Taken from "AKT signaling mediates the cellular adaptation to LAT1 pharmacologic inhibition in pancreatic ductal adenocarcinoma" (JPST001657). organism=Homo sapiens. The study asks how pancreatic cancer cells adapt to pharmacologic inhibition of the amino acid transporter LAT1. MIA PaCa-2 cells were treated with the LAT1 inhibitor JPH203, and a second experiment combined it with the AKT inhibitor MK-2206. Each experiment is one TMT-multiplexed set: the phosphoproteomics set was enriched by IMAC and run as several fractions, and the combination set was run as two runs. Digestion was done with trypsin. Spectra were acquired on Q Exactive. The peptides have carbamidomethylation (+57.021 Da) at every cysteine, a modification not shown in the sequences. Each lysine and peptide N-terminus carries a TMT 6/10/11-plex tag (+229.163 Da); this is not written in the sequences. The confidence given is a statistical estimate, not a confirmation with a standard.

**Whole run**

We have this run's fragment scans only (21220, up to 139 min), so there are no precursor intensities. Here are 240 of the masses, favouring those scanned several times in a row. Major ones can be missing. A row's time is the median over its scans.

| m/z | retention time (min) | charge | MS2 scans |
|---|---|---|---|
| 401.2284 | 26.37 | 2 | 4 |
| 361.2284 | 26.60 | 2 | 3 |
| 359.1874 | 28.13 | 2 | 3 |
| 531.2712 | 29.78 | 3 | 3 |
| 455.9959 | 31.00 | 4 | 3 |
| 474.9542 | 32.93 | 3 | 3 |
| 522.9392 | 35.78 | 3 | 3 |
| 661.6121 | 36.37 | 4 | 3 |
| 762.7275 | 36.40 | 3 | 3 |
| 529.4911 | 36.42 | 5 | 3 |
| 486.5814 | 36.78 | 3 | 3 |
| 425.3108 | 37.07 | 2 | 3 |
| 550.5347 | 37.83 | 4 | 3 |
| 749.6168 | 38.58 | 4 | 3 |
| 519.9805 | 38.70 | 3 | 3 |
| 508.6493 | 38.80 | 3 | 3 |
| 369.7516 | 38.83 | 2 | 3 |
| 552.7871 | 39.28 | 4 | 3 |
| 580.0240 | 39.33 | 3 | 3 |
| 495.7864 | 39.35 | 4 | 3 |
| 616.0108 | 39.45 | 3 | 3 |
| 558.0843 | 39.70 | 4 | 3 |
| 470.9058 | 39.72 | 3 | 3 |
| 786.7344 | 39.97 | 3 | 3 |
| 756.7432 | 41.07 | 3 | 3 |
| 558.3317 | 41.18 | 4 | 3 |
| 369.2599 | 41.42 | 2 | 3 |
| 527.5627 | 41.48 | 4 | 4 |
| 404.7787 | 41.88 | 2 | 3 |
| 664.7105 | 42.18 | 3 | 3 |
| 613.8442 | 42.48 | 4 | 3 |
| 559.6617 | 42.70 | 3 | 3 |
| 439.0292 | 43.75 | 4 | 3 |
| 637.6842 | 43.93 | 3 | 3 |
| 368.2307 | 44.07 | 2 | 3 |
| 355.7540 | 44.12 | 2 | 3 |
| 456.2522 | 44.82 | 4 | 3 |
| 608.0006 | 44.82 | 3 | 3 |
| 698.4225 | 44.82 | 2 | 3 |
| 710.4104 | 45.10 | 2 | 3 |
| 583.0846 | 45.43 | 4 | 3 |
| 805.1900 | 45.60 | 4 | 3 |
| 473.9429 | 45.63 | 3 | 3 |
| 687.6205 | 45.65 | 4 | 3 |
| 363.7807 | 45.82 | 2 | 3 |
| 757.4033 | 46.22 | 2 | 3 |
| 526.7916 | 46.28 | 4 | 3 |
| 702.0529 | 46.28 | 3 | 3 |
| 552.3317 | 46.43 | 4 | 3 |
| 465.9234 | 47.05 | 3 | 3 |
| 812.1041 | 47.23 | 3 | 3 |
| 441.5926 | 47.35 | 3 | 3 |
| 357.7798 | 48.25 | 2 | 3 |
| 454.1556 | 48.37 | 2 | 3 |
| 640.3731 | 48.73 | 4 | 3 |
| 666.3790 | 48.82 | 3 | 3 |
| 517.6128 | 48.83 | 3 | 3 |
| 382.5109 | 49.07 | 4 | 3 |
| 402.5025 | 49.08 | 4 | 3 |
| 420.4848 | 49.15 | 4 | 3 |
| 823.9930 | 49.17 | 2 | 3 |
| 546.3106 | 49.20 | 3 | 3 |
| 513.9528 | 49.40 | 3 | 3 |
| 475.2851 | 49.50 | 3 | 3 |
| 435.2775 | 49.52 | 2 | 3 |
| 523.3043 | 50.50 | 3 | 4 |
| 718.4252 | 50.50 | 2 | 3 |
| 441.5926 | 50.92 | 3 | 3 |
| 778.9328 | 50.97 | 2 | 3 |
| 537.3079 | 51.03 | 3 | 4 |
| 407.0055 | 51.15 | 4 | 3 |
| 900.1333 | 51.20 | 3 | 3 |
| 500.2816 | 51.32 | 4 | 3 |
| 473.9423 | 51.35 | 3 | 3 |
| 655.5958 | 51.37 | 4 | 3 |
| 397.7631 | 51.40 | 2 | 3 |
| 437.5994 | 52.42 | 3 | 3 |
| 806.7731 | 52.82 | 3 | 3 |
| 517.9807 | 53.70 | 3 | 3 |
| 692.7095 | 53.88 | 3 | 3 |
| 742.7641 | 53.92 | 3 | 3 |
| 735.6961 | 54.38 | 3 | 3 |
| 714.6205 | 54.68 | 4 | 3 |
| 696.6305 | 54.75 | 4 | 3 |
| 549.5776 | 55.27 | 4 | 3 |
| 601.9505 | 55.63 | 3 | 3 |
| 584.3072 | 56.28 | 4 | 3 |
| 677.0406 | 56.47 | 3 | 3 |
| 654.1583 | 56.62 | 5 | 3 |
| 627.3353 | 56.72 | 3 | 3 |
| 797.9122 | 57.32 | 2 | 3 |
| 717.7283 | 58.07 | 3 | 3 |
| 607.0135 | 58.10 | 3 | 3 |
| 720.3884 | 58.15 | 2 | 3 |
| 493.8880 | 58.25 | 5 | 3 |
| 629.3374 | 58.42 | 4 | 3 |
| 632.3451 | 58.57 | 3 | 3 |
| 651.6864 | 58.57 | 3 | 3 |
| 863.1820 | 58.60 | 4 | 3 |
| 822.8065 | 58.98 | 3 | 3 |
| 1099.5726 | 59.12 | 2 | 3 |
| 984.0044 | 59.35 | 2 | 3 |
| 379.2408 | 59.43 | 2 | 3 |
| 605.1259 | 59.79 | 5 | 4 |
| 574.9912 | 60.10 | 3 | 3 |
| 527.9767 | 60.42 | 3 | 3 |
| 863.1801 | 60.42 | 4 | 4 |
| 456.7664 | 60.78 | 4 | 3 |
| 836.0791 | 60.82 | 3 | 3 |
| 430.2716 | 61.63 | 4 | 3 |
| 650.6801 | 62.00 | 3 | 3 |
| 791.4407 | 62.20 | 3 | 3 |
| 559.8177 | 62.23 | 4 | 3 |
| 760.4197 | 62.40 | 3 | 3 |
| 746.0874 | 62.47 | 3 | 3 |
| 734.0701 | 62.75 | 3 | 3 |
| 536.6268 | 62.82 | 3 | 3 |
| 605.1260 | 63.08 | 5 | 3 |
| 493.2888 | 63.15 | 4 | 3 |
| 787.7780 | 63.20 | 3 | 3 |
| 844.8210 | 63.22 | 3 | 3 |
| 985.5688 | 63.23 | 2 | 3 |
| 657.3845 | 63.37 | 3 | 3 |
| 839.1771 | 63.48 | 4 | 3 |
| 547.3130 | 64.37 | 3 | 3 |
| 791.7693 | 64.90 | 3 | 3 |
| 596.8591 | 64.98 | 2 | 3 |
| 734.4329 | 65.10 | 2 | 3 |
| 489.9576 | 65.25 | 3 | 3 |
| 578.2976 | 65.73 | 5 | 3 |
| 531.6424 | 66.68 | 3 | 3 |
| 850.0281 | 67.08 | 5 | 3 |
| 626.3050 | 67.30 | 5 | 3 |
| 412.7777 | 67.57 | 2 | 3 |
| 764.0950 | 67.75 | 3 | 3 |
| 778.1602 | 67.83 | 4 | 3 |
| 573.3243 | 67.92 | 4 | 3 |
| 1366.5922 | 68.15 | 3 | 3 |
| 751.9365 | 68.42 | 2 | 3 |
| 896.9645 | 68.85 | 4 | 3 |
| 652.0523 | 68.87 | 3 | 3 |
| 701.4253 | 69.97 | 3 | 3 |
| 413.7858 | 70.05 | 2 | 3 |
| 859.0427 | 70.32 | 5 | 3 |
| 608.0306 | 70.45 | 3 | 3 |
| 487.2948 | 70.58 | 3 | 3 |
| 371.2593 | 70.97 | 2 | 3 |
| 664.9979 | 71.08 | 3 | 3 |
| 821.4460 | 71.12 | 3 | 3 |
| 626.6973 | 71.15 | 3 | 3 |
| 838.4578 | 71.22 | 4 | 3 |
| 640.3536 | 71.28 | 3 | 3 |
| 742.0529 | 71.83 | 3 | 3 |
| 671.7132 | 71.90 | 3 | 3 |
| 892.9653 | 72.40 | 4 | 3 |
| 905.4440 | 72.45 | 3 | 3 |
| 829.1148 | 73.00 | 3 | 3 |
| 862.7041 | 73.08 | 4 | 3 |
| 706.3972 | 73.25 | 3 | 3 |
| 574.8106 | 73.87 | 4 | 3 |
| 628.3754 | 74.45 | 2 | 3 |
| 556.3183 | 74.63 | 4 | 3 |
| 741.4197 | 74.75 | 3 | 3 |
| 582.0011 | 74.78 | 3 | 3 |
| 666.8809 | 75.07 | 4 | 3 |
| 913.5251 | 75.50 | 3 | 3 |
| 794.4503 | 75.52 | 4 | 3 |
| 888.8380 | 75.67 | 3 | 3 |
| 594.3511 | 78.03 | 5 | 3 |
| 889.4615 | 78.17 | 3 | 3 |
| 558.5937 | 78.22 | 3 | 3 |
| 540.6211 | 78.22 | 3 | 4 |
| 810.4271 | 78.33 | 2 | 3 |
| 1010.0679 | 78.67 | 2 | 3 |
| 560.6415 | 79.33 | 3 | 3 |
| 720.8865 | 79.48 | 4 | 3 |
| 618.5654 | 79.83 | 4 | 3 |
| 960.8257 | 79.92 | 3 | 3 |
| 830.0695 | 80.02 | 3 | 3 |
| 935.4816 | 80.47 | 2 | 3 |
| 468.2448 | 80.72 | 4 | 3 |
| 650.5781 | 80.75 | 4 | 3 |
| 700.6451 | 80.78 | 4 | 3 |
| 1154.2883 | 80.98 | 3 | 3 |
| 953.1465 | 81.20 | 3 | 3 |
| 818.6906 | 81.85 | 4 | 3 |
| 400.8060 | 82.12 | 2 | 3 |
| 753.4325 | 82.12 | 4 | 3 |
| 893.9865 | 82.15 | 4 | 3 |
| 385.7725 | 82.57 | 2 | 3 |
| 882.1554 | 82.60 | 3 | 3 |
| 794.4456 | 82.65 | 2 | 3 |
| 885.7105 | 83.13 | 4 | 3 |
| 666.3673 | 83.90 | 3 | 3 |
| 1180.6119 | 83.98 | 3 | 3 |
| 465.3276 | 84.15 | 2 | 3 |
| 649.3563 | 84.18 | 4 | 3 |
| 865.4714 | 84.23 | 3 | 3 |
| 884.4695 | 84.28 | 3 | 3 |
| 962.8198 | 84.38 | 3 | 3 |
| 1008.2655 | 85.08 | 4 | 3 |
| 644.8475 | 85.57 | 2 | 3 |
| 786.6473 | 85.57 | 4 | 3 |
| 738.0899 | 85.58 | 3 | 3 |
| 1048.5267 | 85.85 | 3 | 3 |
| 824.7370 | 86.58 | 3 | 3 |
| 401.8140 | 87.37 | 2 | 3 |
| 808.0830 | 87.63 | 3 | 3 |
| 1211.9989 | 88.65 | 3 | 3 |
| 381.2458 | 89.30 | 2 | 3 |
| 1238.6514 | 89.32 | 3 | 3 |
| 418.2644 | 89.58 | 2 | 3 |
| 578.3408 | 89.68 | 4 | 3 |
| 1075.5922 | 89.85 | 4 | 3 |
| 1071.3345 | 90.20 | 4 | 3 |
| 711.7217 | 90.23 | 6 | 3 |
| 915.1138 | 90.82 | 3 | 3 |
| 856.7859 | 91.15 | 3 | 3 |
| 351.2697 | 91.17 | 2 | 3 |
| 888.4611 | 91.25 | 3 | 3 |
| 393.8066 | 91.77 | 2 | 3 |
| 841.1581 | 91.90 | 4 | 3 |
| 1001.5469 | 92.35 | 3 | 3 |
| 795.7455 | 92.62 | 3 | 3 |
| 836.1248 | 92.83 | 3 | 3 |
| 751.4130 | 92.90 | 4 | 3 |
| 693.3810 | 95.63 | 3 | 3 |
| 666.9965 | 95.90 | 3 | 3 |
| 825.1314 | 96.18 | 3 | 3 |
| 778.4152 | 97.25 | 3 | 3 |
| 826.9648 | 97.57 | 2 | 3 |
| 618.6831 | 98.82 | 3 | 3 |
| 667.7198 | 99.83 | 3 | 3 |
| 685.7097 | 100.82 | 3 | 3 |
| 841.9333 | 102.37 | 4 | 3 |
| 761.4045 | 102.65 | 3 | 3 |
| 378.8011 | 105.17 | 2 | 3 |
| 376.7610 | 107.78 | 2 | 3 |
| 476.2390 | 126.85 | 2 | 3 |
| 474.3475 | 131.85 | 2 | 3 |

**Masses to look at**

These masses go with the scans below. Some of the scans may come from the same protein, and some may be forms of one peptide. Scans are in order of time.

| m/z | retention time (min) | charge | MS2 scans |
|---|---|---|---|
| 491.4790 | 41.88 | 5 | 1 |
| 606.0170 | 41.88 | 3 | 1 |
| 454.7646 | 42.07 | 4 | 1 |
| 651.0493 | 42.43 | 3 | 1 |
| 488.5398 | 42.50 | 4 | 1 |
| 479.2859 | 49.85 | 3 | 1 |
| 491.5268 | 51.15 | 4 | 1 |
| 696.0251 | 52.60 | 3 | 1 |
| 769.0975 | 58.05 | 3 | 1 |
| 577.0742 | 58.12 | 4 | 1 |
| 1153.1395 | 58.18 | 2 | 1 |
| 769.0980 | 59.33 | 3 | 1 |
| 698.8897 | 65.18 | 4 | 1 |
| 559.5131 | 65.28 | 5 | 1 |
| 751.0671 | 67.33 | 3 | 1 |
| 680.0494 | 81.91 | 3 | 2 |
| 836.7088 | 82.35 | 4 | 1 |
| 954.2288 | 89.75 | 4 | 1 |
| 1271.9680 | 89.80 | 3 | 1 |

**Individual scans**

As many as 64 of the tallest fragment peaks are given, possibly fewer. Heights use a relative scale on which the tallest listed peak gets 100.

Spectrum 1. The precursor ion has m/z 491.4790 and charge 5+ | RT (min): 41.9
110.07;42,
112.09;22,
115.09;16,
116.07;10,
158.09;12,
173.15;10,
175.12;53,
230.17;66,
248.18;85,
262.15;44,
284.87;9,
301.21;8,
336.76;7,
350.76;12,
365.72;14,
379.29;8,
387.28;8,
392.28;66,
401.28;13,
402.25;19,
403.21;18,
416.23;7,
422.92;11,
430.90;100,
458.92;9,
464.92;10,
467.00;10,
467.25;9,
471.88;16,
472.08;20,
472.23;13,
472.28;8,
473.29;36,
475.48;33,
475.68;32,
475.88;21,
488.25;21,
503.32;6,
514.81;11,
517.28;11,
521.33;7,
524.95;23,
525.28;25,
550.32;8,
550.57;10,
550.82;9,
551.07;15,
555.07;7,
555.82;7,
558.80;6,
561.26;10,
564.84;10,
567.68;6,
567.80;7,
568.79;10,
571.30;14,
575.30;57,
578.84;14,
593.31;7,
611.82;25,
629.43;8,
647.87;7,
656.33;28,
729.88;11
Candidate: LKT(+79.97)PPRPQGQRPAPESR [90%]
From: E3 ubiquitin-protein ligase RNF5 (RNF5, Q99942)
Fragment ions: 175.12 y1; 262.15 y2; 488.25 y4; 656.33 y6; 611.82 y11^2; 524.95 y14^3; 350.76 b2^2; 158.09 y1-NH3; 729.88 y13-NH3^2; 392.28 b3-H3PO4^2; 471.88 precursor-H3PO4^5; 112.09 imm R-NH3; 230.17 cleaved tag; 472.08 precursor-H3PO4^5 iso1; 472.28 precursor-H3PO4^5 iso2; 525.28 y14^3 iso1

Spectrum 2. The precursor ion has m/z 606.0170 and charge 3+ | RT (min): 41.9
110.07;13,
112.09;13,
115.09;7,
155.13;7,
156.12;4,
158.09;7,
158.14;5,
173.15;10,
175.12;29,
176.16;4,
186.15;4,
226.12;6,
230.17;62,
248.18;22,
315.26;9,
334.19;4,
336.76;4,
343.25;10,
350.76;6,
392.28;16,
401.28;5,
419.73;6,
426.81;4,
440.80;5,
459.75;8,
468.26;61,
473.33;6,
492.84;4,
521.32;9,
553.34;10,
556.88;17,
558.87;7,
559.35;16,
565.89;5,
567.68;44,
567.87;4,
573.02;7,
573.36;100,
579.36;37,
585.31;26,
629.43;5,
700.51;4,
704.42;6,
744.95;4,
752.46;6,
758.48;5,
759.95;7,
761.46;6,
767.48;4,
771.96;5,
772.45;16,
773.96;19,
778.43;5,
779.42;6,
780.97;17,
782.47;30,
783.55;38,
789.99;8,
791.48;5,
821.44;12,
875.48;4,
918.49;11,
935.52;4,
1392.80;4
Candidate: LKT(+79.97)PPRPQGQR [99%]
From: E3 ubiquitin-protein ligase RNF5 (RNF5, Q99942)
Fragment ions: 175.12 y1; 585.31 y5; 419.73 y7^2; 935.52 y8; 468.26 y8^2; 343.25 b1; 700.51 b2; 350.76 b2^2; 158.09 y1-NH3; 821.44 y7-NH3; 918.49 y8-NH3; 459.75 y8-NH3^2; 783.55 b3-H3PO4; 392.28 b3-H3PO4^2; 440.80 b4-H3PO4^2; 315.26 a1; 573.36 precursor-H3PO4^3; 226.12 int PQ; 112.09 imm R-NH3; 230.17 cleaved tag

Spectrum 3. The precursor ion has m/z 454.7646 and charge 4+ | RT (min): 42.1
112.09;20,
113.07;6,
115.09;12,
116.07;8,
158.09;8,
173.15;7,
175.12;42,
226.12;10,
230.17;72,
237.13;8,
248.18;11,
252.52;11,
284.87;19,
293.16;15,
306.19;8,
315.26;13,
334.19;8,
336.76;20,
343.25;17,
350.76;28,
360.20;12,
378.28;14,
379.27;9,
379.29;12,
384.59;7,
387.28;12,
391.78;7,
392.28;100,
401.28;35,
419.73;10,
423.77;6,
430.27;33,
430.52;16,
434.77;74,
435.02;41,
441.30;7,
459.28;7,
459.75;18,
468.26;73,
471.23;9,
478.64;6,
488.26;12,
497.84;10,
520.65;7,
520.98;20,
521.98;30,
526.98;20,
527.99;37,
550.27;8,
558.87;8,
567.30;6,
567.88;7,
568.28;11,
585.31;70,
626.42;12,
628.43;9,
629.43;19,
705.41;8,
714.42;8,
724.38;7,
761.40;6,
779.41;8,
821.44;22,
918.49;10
Same neutral mass as scan 2, in a different charge state and at about the same time. Shared peaks include scan 2's b1, b2^2, y1, y5, y7^2 and y8^2.
Candidate: LKT(+79.97)PPRPQGQR [99%]
From: E3 ubiquitin-protein ligase RNF5 (RNF5, Q99942)
Fragment ions: 175.12 y1; 360.20 y3; 488.26 y4; 585.31 y5; 293.16 y5^2; 419.73 y7^2; 468.26 y8^2; 343.25 b1; 350.76 b2^2; 158.09 y1-NH3; 471.23 y4-NH3; 568.28 y5-NH3; 724.38 y6-NH3; 821.44 y7-NH3; 918.49 y8-NH3; 459.75 y8-NH3^2; 392.28 b3-H3PO4^2; 315.26 a1; 430.27 precursor-H3PO4^4; 226.12 int PQ; 112.09 imm R-NH3; 230.17 cleaved tag; 430.52 precursor-H3PO4^4 iso1

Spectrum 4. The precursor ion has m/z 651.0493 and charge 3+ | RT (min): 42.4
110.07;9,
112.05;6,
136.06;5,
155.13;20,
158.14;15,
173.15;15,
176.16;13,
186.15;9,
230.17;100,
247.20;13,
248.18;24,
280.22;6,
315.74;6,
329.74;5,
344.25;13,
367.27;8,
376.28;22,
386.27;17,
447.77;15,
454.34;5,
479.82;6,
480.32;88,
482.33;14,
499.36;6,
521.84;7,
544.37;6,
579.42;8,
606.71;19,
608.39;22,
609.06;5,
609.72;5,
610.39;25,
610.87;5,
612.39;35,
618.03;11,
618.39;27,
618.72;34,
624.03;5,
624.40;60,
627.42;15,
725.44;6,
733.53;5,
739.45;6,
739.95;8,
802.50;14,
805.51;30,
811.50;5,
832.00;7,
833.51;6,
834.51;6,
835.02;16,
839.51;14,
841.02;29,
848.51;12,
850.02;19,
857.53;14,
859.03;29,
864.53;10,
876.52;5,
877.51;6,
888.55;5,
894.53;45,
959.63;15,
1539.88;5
Candidate: RLQPST(+79.97)PEKK [99%]
From: Fizzy-related protein homolog (FZR1, Q9UM11)
Fragment ions: 376.28 y1; 733.53 y2; 367.27 y2^2; 959.63 y4; 480.32 y4^2; 386.27 b1; 499.36 b2; 627.42 b3; 811.50 b5; 521.84 y5-H3PO4^2; 482.33 b2-NH3; 610.39 b3-NH3; 894.53 b6-H3PO4; 447.77 b6-H3PO4^2; 739.45 b9-H3PO4^2; 618.39 precursor-H3PO4^3; 230.17 cleaved tag; 618.72 precursor-H3PO4^3 iso1; 739.95 b9-H3PO4^2 iso1

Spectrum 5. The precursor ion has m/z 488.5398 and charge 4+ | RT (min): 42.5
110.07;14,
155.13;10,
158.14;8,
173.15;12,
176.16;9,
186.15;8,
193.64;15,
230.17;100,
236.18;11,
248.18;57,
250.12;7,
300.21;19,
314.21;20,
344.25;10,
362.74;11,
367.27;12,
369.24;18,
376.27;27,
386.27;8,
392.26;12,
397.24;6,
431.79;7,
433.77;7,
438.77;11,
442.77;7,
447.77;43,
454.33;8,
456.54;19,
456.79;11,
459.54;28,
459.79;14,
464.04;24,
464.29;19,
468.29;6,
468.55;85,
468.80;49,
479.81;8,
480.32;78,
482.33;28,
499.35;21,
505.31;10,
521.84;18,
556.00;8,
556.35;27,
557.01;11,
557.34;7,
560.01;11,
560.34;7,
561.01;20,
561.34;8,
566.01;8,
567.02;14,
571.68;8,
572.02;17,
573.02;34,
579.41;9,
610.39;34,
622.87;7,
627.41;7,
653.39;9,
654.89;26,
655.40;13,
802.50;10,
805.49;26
Same neutral mass as scan 4, in a different charge state and at about the same time. Shared peaks include scan 4's b1, b2, b3, y1, y2^2 and y4^2.
Candidate: RLQPST(+79.97)PEKK [85%] / RLQPS(+79.97)TPEKK [10%]
From: Fizzy-related protein homolog (FZR1, Q9UM11)
Fragment ions under the best match: 376.27 y1; 367.27 y2^2; 431.79 y3^2; 480.32 y4^2; 386.27 b1; 193.64 b1^2; 499.35 b2; 627.41 b3; 314.21 b3^2; 362.74 b4^2; 521.84 y5-H3PO4^2; 482.33 b2-NH3; 610.39 b3-NH3; 397.24 b5-H2O^2; 447.77 b6-H3PO4^2; 464.04 precursor-H3PO4^4; 230.17 cleaved tag; 464.29 precursor-H3PO4^4 iso1

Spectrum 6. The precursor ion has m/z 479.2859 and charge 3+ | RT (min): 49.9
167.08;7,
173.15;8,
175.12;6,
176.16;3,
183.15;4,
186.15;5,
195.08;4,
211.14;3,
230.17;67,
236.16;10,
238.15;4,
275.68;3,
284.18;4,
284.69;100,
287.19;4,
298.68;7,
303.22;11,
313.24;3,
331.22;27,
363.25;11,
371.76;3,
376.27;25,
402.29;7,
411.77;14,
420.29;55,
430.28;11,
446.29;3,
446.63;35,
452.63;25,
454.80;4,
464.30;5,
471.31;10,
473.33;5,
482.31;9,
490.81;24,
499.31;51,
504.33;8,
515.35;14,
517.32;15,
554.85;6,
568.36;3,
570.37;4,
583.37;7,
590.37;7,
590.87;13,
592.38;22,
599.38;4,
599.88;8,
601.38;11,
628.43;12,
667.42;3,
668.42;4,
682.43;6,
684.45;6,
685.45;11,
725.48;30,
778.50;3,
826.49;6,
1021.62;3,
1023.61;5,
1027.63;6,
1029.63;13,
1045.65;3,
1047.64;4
Candidate: TVS(+79.97)PPIRK [99%]
From: LIM domain and actin-binding protein 1 (LIMA1, Q9UHB6)
Fragment ions: 376.27 y1; 371.76 y4^2; 420.29 y5^2; 331.22 b1; 430.28 b2; 515.35 y2-NH3; 628.43 y3-NH3; 725.48 y4-NH3; 363.25 y4-NH3^2; 411.77 y5-NH3^2; 454.80 y6-H3PO4^2; 504.33 y7-H3PO4^2; 499.31 b3-H3PO4; 303.22 a1; 402.29 a2; 446.63 precursor-H3PO4^3; 464.30 int PPIR; 230.17 cleaved tag

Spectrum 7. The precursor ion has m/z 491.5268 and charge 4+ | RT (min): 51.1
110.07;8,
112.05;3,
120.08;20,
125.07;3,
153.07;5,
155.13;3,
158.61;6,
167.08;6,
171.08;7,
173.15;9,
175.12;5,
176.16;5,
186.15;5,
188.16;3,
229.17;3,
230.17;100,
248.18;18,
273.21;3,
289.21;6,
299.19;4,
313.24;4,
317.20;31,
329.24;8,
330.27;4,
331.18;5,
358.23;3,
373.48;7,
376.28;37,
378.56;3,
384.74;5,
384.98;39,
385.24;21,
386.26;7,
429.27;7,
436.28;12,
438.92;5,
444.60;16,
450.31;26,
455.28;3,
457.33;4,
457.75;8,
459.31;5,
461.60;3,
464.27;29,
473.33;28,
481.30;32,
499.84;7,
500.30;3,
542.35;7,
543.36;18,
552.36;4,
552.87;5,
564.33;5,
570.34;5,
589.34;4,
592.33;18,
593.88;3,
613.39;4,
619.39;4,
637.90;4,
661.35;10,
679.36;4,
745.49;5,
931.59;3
Candidate: SFQSTSVKS(+79.97)PK [95%]
From: LIM domain and actin-binding protein 1 (LIMA1, Q9UHB6)
Fragment ions: 376.28 y1; 473.33 y2; 317.20 b1; 464.27 b2; 592.33 b3; 679.36 b4; 542.35 y3-H3PO4; 450.31 y4-H3PO4^2; 499.84 y5-H3PO4^2; 543.36 y6-H3PO4^2; 593.88 y7-H3PO4^2; 661.35 b4-H2O; 289.21 a1; 436.28 a2; 564.33 a3; 120.08 imm F; 230.17 cleaved tag

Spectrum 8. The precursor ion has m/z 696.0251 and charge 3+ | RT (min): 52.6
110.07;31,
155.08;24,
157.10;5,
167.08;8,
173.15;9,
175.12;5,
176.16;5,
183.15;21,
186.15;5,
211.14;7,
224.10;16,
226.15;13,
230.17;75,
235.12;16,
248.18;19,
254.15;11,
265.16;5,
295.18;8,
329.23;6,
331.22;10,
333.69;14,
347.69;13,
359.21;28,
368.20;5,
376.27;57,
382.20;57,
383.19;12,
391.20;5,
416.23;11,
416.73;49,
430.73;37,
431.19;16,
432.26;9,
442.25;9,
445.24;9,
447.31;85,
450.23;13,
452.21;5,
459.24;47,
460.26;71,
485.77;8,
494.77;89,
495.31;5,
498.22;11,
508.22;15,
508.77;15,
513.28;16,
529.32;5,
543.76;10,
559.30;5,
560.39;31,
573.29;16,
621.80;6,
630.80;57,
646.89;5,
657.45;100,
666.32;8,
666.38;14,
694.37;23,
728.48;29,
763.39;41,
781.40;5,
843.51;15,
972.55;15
Candidate: ETPHS(+79.97)PGVEDAPIAK [99%]
From: LIM domain and actin-binding protein 1 (LIMA1, Q9UHB6)
Fragment ions: 376.27 y1; 447.31 y2; 560.39 y3; 657.45 y4; 329.23 y4^2; 728.48 y5; 843.51 y6; 972.55 y7; 359.21 b1; 460.26 b2; 694.37 b4; 347.69 b4^2; 431.19 b5^2; 508.22 b7^2; 442.25 b2-H2O; 763.39 b5-H3PO4; 382.20 b5-H3PO4^2; 430.73 b6-H3PO4^2; 459.24 b7-H3PO4^2; 508.77 b8-H3PO4^2; 573.29 b9-H3PO4^2; 630.80 b10-H3PO4^2; 666.32 b11-H3PO4^2; 331.22 a1; 432.26 a2; 529.32 a3; 666.38 a4; 155.08 int PG; 157.10 int GV; 183.15 int PI-CO; 211.14 int PI; 235.12 int PH; 254.15 int PGV; 383.19 int PGVE; 498.22 int PGVED; 110.07 imm H; 230.17 cleaved tag

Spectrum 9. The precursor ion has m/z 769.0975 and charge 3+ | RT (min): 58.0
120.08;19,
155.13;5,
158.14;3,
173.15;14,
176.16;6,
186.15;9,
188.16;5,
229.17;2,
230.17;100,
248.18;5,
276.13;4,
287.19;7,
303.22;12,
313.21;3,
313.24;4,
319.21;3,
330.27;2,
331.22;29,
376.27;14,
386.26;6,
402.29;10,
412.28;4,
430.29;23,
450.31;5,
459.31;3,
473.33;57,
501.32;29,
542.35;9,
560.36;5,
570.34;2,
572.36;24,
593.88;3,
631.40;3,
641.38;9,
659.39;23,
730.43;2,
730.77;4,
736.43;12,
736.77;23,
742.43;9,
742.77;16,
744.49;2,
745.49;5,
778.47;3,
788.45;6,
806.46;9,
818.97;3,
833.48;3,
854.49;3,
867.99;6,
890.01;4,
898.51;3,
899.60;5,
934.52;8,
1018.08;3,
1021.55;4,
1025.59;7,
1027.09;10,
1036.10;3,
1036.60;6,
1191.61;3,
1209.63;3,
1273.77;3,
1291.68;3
Compared with scan 7, this peptide measures about 342.19 Da heavier. Recurring here: scan 7's y1 and y2. Shifted by that mass: that scan's b1 to 659.39 (b5 here), b2 to 806.46 (b6 here), b3 to 934.52 (b7 here), b4 to 1021.55 (b8 here).
Candidate: TVAASFQSTSVKS(+79.97)PK [95%]
From: LIM domain and actin-binding protein 1 (LIMA1, Q9UHB6)
Fragment ions: 376.27 y1; 473.33 y2; 331.22 b1; 430.29 b2; 501.32 b3; 572.36 b4; 659.39 b5; 806.46 b6; 934.52 b7; 1021.55 b8; 1209.63 b10; 833.48 b12^2; 542.35 y3-H3PO4; 899.60 y4-H3PO4; 450.31 y4-H3PO4^2; 593.88 y7-H3PO4^2; 1273.77 y8-H3PO4; 412.28 b2-H2O; 641.38 b5-H2O; 788.45 b6-H2O; 1191.61 b10-H2O; 1291.68 b11-NH3; 867.99 b13-H3PO4^2; 303.22 a1; 402.29 a2; 631.40 a5; 778.47 a6; 736.43 precursor-H3PO4^3; 276.13 int FQ; 120.08 imm F; 230.17 cleaved tag; 736.77 precursor-H3PO4^3 iso1

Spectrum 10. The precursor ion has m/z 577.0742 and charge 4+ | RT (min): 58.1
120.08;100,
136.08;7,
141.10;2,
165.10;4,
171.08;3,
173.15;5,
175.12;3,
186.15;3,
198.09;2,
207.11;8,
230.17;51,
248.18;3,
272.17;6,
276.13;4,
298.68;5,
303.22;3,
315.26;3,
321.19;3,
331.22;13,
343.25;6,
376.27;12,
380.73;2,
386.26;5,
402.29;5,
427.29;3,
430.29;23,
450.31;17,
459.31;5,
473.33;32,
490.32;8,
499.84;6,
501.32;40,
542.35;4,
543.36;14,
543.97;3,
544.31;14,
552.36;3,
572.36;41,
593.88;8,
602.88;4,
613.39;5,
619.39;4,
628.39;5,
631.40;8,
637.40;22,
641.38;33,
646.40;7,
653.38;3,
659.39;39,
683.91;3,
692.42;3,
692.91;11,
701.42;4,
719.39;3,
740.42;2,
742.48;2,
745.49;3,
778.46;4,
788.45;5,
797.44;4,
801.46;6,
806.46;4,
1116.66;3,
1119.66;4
The same neutral mass as scan 9, in a different charge state and at about the same time. Recurring here: scan 9's b1, b2, b3, b4, b5, b6, y1 and y2.
Candidate: TVAASFQSTSVKS(+79.97)PK [95%]
From: LIM domain and actin-binding protein 1 (LIMA1, Q9UHB6)
Fragment ions: 376.27 y1; 473.33 y2; 331.22 b1; 430.29 b2; 501.32 b3; 572.36 b4; 659.39 b5; 806.46 b6; 542.35 y3-H3PO4; 450.31 y4-H3PO4^2; 499.84 y5-H3PO4^2; 543.36 y6-H3PO4^2; 593.88 y7-H3PO4^2; 637.40 y8-H3PO4^2; 701.42 y9-H3PO4^2; 641.38 b5-H2O; 788.45 b6-H2O; 303.22 a1; 402.29 a2; 631.40 a5; 778.46 a6; 276.13 int FQ; 120.08 imm F; 230.17 cleaved tag

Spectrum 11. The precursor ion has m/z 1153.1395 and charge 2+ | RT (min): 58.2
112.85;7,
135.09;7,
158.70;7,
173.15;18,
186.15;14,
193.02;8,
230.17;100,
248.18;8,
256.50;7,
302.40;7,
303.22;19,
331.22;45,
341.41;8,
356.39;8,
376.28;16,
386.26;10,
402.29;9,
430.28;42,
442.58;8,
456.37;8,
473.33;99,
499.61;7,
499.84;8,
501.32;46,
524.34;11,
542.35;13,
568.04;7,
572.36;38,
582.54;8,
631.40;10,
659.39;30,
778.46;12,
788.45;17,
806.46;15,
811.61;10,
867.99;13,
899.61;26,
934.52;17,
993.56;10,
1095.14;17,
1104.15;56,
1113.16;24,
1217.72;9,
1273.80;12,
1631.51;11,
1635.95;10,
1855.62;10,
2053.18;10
The same neutral mass as scan 10, in a different charge state and at about the same time. Shared peaks include that scan's b1, b2, b3, b4, b5, b6, y1 and y2.
Candidate: TVAASFQSTSVKS(+79.97)PK [99%]
From: LIM domain and actin-binding protein 1 (LIMA1, Q9UHB6)
Fragment ions: 376.28 y1; 473.33 y2; 331.22 b1; 430.28 b2; 501.32 b3; 572.36 b4; 659.39 b5; 806.46 b6; 934.52 b7; 542.35 y3-H3PO4; 899.61 y4-H3PO4; 1273.80 y8-H3PO4; 1635.95 y11-H3PO4; 788.45 b6-H2O; 867.99 b13-H3PO4^2; 303.22 a1; 402.29 a2; 631.40 a5; 778.46 a6; 1104.15 precursor-H3PO4^2; 230.17 cleaved tag

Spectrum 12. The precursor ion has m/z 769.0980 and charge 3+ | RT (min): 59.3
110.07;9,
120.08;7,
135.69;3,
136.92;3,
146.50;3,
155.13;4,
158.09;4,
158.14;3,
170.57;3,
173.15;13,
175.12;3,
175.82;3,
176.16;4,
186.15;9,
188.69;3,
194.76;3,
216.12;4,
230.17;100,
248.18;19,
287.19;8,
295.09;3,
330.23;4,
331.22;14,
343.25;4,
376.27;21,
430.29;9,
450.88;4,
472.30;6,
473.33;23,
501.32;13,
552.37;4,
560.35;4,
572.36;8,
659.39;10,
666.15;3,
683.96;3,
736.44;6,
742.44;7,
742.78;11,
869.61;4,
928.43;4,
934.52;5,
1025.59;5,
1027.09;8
Candidate: TVAASFQST(+79.97)SVKSPK [40%] / TVAASFQS(+79.97)TSVKSPK [30%] / TVAASFQSTS(+79.97)VKSPK [20%] / TVAASFQSTSVKS(+79.97)PK [5%]
From: LIM domain and actin-binding protein 1 (LIMA1, Q9UHB6)
Fragment ions under the best match: 376.27 y1; 473.33 y2; 560.35 y3; 552.37 y6^2; 331.22 b1; 430.29 b2; 501.32 b3; 572.36 b4; 659.39 b5; 934.52 b7; 736.44 precursor-H3PO4^3; 120.08 imm F; 230.17 cleaved tag

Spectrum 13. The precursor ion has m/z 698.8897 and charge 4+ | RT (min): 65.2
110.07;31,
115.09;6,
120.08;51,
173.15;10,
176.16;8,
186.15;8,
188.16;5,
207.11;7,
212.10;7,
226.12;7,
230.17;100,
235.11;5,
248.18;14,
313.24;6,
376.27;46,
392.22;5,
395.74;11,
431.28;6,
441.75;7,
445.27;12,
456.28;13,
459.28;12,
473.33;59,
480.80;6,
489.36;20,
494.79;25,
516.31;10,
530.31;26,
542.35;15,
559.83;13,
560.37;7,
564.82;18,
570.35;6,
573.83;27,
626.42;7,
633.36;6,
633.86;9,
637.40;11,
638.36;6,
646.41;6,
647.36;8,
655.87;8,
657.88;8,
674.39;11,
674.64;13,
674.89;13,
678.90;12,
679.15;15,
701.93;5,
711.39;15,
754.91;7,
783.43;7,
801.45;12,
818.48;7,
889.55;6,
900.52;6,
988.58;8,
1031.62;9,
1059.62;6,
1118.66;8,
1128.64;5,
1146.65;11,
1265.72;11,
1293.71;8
Relative to scan 9, the neutral mass is about 487.26 Da heavier. The peaks in common include scan 9's y1 and y2. Shifted by that mass: that scan's b3 to 988.58 (b7 here), b4 to 1059.62 (b8 here), b5 to 1146.65 (b9 here), b6 to 1293.71 (b10 here).
Candidate: SRPFTVAASFQSTSVKS(+79.97)PK [75%] / SRPFTVAASFQSTS(+79.97)VKSPK [15%] / SRPFTVAASFQST(+79.97)SVKSPK [10%]
From: LIM domain and actin-binding protein 1 (LIMA1, Q9UHB6)
Fragment ions under the best match: 376.27 y1; 473.33 y2; 459.28 b6^2; 988.58 b7; 494.79 b7^2; 1059.62 b8; 530.31 b8^2; 1146.65 b9; 573.83 b9^2; 1293.71 b10; 647.36 b10^2; 711.39 b11^2; 754.91 b12^2; 542.35 y3-H3PO4; 633.86 y7-H2O^2; 637.40 y8-H3PO4^2; 456.28 b2-NH3; 801.45 b5-NH3; 900.52 b6-NH3; 1128.64 b9-H2O; 564.82 b9-H2O^2; 638.36 b10-H2O^2; 1031.62 a8; 1118.66 a9; 1265.72 a10; 674.39 precursor-H3PO4^4; 207.11 int SF-CO; 235.11 int SF; 120.08 imm F; 230.17 cleaved tag; 674.64 precursor-H3PO4^4 iso1; 674.89 precursor-H3PO4^4 iso2

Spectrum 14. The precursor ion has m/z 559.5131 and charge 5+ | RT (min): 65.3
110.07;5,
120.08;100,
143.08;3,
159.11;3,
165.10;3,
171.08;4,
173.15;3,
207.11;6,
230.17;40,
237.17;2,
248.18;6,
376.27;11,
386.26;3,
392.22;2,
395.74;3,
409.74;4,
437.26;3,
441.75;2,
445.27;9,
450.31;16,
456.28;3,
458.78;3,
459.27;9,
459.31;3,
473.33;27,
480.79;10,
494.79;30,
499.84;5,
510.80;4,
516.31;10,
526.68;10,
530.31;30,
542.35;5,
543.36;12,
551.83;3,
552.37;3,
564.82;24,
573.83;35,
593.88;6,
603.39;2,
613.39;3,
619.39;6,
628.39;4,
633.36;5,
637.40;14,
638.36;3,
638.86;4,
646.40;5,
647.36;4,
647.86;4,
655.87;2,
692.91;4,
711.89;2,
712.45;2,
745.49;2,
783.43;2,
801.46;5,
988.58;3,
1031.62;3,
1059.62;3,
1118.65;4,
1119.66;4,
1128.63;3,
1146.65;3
Candidate: SRPFTVAASFQSTSVKS(+79.97)PK selected as M+1 [95%]
From: LIM domain and actin-binding protein 1 (LIMA1, Q9UHB6)
Fragment ions: 376.27 y1; 473.33 y2; 237.17 y2^2; 409.74 b5^2; 459.27 b6^2; 988.58 b7; 494.79 b7^2; 1059.62 b8; 530.31 b8^2; 1146.65 b9; 573.83 b9^2; 647.36 b10^2; 542.35 y3-H3PO4; 450.31 y4-H3PO4^2; 499.84 y5-H3PO4^2; 543.36 y6-H3PO4^2; 593.88 y7-H3PO4^2; 637.40 y8-H3PO4^2; 456.28 b2-NH3; 1128.63 b9-H2O; 564.82 b9-H2O^2; 638.36 b10-H2O^2; 1031.62 a8; 1118.65 a9; 143.08 int AA; 120.08 imm F; 230.17 cleaved tag; 638.86 b10-H2O^2 iso1; 647.86 b10^2 iso1; 1119.66 a9 iso1

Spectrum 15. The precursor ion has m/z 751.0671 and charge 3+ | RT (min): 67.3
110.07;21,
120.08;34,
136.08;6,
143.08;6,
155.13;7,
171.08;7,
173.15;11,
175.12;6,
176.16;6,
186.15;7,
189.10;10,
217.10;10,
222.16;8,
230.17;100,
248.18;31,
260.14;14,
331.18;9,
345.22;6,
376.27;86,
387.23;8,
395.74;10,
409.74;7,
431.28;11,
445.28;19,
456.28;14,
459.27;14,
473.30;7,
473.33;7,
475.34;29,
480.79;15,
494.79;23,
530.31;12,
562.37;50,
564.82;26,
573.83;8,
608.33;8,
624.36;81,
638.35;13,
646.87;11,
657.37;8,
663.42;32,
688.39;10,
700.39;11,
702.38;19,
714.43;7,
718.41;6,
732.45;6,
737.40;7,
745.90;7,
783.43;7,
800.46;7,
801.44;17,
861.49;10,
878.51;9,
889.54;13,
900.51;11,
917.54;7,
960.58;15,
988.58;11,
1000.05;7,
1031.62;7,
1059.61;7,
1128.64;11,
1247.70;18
Candidate: SRPFTVAAS(+79.97)FQSTSVK [99%]
From: LIM domain and actin-binding protein 1 (LIMA1, Q9UHB6)
Fragment ions: 376.27 y1; 475.34 y2; 562.37 y3; 663.42 y4; 878.51 y6; 473.30 b2; 409.74 b5^2; 917.54 b6; 459.27 b6^2; 988.58 b7; 494.79 b7^2; 1059.61 b8; 530.31 b8^2; 732.45 y5-H2O; 861.49 y6-NH3; 456.28 b2-NH3; 700.39 b4-NH3; 800.46 b5-H2O; 801.44 b5-NH3; 900.51 b6-NH3; 1128.64 b9-H3PO4; 564.82 b9-H3PO4^2; 638.35 b10-H3PO4^2; 702.38 b11-H3PO4^2; 745.90 b12-H3PO4^2; 889.54 a6; 960.58 a7; 1031.62 a8; 718.41 precursor-H3PO4^3; 143.08 int AA; 120.08 imm F; 230.17 cleaved tag

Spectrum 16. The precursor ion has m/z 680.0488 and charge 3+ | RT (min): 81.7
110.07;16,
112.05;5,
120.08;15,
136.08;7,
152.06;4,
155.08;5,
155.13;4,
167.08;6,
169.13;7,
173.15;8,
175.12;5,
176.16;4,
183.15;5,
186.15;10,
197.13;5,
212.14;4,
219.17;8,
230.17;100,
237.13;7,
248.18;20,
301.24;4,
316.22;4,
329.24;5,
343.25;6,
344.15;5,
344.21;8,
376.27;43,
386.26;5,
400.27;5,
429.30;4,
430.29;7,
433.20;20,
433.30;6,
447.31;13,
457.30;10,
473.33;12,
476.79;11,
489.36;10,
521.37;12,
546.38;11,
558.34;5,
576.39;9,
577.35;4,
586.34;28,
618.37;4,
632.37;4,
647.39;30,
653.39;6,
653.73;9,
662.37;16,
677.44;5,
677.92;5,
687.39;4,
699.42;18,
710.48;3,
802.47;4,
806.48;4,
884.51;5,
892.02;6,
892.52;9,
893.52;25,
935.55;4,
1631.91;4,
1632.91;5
Candidate: NLELPRLS(+79.97)ETSIK [99%]
From: LIM domain and actin-binding protein 1 (LIMA1, Q9UHB6)
Fragment ions: 376.27 y1; 489.36 y2; 576.39 y3; 677.44 y4; 806.48 y5; 344.21 b1; 457.30 b2; 586.34 b3; 699.42 b4; 476.79 b6^2; 677.92 y10-H3PO4^2; 935.55 b6-NH3; 632.37 b9-H3PO4^2; 316.22 a1; 429.30 a2; 558.34 a3; 647.39 precursor-H3PO4^3; 230.17 cleaved tag

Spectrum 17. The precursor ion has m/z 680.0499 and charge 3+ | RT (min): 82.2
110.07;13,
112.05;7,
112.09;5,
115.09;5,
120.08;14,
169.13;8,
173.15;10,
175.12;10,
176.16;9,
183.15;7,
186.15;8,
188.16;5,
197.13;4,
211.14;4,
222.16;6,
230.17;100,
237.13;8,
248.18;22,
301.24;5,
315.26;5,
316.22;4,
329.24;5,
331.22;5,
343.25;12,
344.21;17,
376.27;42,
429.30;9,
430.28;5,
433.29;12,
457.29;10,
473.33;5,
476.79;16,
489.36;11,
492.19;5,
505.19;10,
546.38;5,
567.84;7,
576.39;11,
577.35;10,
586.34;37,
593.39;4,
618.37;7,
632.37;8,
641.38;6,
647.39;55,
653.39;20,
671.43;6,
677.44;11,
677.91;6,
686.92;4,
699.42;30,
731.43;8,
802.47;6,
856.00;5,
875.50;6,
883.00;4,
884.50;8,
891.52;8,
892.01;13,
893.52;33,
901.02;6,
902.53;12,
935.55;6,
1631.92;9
Same precursor as scan 16. The peaks in common include that scan's b2, b3, b4, b6^2, y1, y2, y3 and y4.
Candidate: NLELPRLS(+79.97)ETSIK [99%]
From: LIM domain and actin-binding protein 1 (LIMA1, Q9UHB6)
Fragment ions: 376.27 y1; 489.36 y2; 576.39 y3; 677.44 y4; 344.21 b1; 457.29 b2; 586.34 b3; 699.42 b4; 476.79 b6^2; 875.50 y6-H3PO4; 677.91 y10-H3PO4^2; 935.55 b6-NH3; 567.84 b8-H3PO4^2; 632.37 b9-H3PO4^2; 316.22 a1; 429.30 a2; 671.43 a4; 647.39 precursor-H3PO4^3; 112.09 imm R-NH3; 230.17 cleaved tag

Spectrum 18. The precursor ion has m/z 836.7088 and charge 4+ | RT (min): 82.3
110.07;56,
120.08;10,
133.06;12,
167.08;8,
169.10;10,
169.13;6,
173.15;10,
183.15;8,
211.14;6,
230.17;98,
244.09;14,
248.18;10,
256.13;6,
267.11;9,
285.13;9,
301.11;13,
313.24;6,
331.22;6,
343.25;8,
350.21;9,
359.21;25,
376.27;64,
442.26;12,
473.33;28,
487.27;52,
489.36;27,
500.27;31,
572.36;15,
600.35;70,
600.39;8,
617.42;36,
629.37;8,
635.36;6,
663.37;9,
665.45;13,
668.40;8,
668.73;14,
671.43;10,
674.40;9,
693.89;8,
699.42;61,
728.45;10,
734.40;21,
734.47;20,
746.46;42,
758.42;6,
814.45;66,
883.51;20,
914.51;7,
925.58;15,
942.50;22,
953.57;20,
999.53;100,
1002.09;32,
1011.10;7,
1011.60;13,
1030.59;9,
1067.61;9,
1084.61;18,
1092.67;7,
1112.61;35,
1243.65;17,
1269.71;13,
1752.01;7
Candidate: EQLVDQGIMPPLKS(+79.97)PAAFHEQIK [99%]
From: Myocardin-related transcription factor B (MRTFB, Q9ULH7)
Fragment ions: 376.27 y1; 489.36 y2; 617.42 y3; 746.46 y4; 883.51 y5; 442.26 y5^2; 1030.59 y6; 1269.71 y9; 635.36 y9^2; 359.21 b1; 487.27 b2; 600.35 b3; 699.42 b4; 814.45 b5; 942.50 b6; 999.53 b7; 1112.61 b8; 1243.65 b9; 600.39 y3-NH3; 728.45 y4-H2O; 953.57 y13-H3PO4^2; 1002.09 y14-H3PO4^2; 1067.61 y15-H3PO4^2; 331.22 a1; 572.36 a3; 671.43 a4; 914.51 a6; 1084.61 a8; 169.10 int PA; 183.15 int PL-CO; 211.14 int PL; 244.09 int DQ; 267.11 int HE; 285.13 int FH; 301.11 int DQG; 665.45 int PPLK; 110.07 imm H; 120.08 imm F; 230.17 cleaved tag

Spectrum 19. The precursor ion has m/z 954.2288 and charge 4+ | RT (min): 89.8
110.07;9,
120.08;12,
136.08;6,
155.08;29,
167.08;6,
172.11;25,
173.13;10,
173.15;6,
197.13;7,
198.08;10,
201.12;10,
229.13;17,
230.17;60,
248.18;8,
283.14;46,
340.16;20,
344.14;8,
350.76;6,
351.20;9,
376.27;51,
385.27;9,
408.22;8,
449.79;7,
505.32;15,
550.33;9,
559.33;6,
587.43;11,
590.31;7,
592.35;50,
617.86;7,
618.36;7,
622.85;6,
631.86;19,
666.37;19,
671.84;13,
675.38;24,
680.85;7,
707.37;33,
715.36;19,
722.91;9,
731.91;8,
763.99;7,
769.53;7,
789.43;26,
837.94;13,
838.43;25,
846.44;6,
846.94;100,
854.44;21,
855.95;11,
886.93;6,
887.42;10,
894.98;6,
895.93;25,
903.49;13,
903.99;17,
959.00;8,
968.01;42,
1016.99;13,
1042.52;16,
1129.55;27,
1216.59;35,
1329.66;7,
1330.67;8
Candidate: KIS(+79.97)ENSYSLDDLEIGPGQLSSSTFDSEK [98%]
From: LIM domain and actin-binding protein 1 (LIMA1, Q9UHB6)
Fragment ions: 376.27 y1; 505.32 y2; 592.35 y3; 707.37 y4; 854.44 y5; 1042.52 y7; 1129.55 y8; 1216.59 y9; 1329.66 y10; 587.43 b1; 350.76 b2^2; 680.85 b7^2; 895.93 b11^2; 1016.99 b13^2; 769.53 b3-H3PO4; 385.27 b3-H3PO4^2; 449.79 b4-H3PO4^2; 550.33 b6-H3PO4^2; 590.31 b6-H2O^2; 631.86 b7-H3PO4^2; 671.84 b7-H2O^2; 675.38 b8-H3PO4^2; 715.36 b8-H2O^2; 731.91 b9-H3PO4^2; 789.43 b10-H3PO4^2; 846.94 b11-H3PO4^2; 886.93 b11-H2O^2; 887.42 b11-NH3^2; 903.49 b12-H3PO4^2; 968.01 b13-H3PO4^2; 155.08 int GP; 173.13 int SL-CO; 201.12 int SL; 283.14 int PGQ; 340.16 int GPGQ; 344.14 int LDD; 120.08 imm F; 136.08 imm Y; 230.17 cleaved tag; 903.99 b12-H3PO4^2 iso1

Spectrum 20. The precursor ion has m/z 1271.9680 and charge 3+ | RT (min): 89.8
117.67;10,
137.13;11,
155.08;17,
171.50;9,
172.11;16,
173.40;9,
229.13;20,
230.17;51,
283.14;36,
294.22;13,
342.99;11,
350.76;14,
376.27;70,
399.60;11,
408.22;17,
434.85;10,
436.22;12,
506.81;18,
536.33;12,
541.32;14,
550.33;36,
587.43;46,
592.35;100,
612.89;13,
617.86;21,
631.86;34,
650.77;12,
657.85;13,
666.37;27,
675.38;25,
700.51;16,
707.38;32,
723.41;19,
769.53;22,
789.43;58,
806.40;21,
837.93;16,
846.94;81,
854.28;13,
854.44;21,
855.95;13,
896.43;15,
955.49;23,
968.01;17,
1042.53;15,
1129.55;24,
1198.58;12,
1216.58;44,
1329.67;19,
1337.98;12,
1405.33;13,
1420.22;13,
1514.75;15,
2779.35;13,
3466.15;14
Same neutral mass as scan 19, in a different charge state and at about the same time. The peaks in common include scan 19's y1, y3, y4, y5, y7, y8, y9 and y10.
Candidate: KIS(+79.97)ENSYSLDDLEIGPGQLSSSTFDSEK [90%] / KISENS(+79.97)YSLDDLEIGPGQLSSSTFDSEK [5%]
From: LIM domain and actin-binding protein 1 (LIMA1, Q9UHB6)
Fragment ions under the best match: 376.27 y1; 592.35 y3; 707.38 y4; 854.44 y5; 955.49 y6; 1042.53 y7; 1129.55 y8; 1216.58 y9; 1329.67 y10; 1514.75 y12; 806.40 y13^2; 587.43 b1; 294.22 b1^2; 700.51 b2; 350.76 b2^2; 1198.58 y9-H2O; 769.53 b3-H3PO4; 506.81 b5-H3PO4^2; 550.33 b6-H3PO4^2; 631.86 b7-H3PO4^2; 675.38 b8-H3PO4^2; 789.43 b10-H3PO4^2; 846.94 b11-H3PO4^2; 968.01 b13-H3PO4^2; 155.08 int GP; 283.14 int PGQ; 230.17 cleaved tag

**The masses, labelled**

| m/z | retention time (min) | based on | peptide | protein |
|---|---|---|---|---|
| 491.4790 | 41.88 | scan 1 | LKT(+79.97)PPRPQGQRPAPESR | RNF5 |
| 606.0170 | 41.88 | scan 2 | LKT(+79.97)PPRPQGQR | RNF5 |
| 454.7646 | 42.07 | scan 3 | LKT(+79.97)PPRPQGQR | RNF5 |
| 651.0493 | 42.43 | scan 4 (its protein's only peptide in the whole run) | RLQPST(+79.97)PEKK | FZR1 (rests on one peptide) |
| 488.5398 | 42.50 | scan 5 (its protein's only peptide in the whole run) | RLQPST(+79.97)PEKK (site uncertain) | FZR1 (rests on one peptide) |
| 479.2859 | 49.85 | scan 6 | TVS(+79.97)PPIRK | LIMA1 |
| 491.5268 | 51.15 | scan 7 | SFQSTSVKS(+79.97)PK | LIMA1 |
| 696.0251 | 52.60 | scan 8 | ETPHS(+79.97)PGVEDAPIAK | LIMA1 |
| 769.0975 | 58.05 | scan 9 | TVAASFQSTSVKS(+79.97)PK | LIMA1 |
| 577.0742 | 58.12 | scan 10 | TVAASFQSTSVKS(+79.97)PK | LIMA1 |
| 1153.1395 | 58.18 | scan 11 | TVAASFQSTSVKS(+79.97)PK | LIMA1 |
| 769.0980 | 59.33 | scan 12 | TVAASFQST(+79.97)SVKSPK (site uncertain) | LIMA1 |
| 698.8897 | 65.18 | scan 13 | SRPFTVAASFQSTSVKS(+79.97)PK (site uncertain) | LIMA1 |
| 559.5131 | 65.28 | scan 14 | SRPFTVAASFQSTSVKS(+79.97)PK selected as M+1 | LIMA1 |
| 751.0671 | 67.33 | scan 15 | SRPFTVAAS(+79.97)FQSTSVK | LIMA1 |
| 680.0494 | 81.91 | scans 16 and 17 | NLELPRLS(+79.97)ETSIK | LIMA1 |
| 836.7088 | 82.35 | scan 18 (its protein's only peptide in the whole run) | EQLVDQGIMPPLKS(+79.97)PAAFHEQIK | MRTFB (rests on one peptide) |
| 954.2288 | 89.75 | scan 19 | KIS(+79.97)ENSYSLDDLEIGPGQLSSSTFDSEK | LIMA1 |
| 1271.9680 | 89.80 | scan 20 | KIS(+79.97)ENSYSLDDLEIGPGQLSSSTFDSEK (site uncertain) | LIMA1 |

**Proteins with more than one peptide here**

- Scans 1, 2 and 3: 2 peptides of E3 ubiquitin-protein ligase RNF5 (RNF5, Q99942). These scans cover residues 92-108 of its 180 residues.
- Scans 6, 7, 8, 9, 10, 11, 12, 13, 14, 15, 16, 17, 19 and 20: 8 peptides of LIM domain and actin-binding protein 1 (LIMA1, Q9UHB6). These scans cover residues 223-250, 256-268, 486-500 and 588-614 of its 759 residues.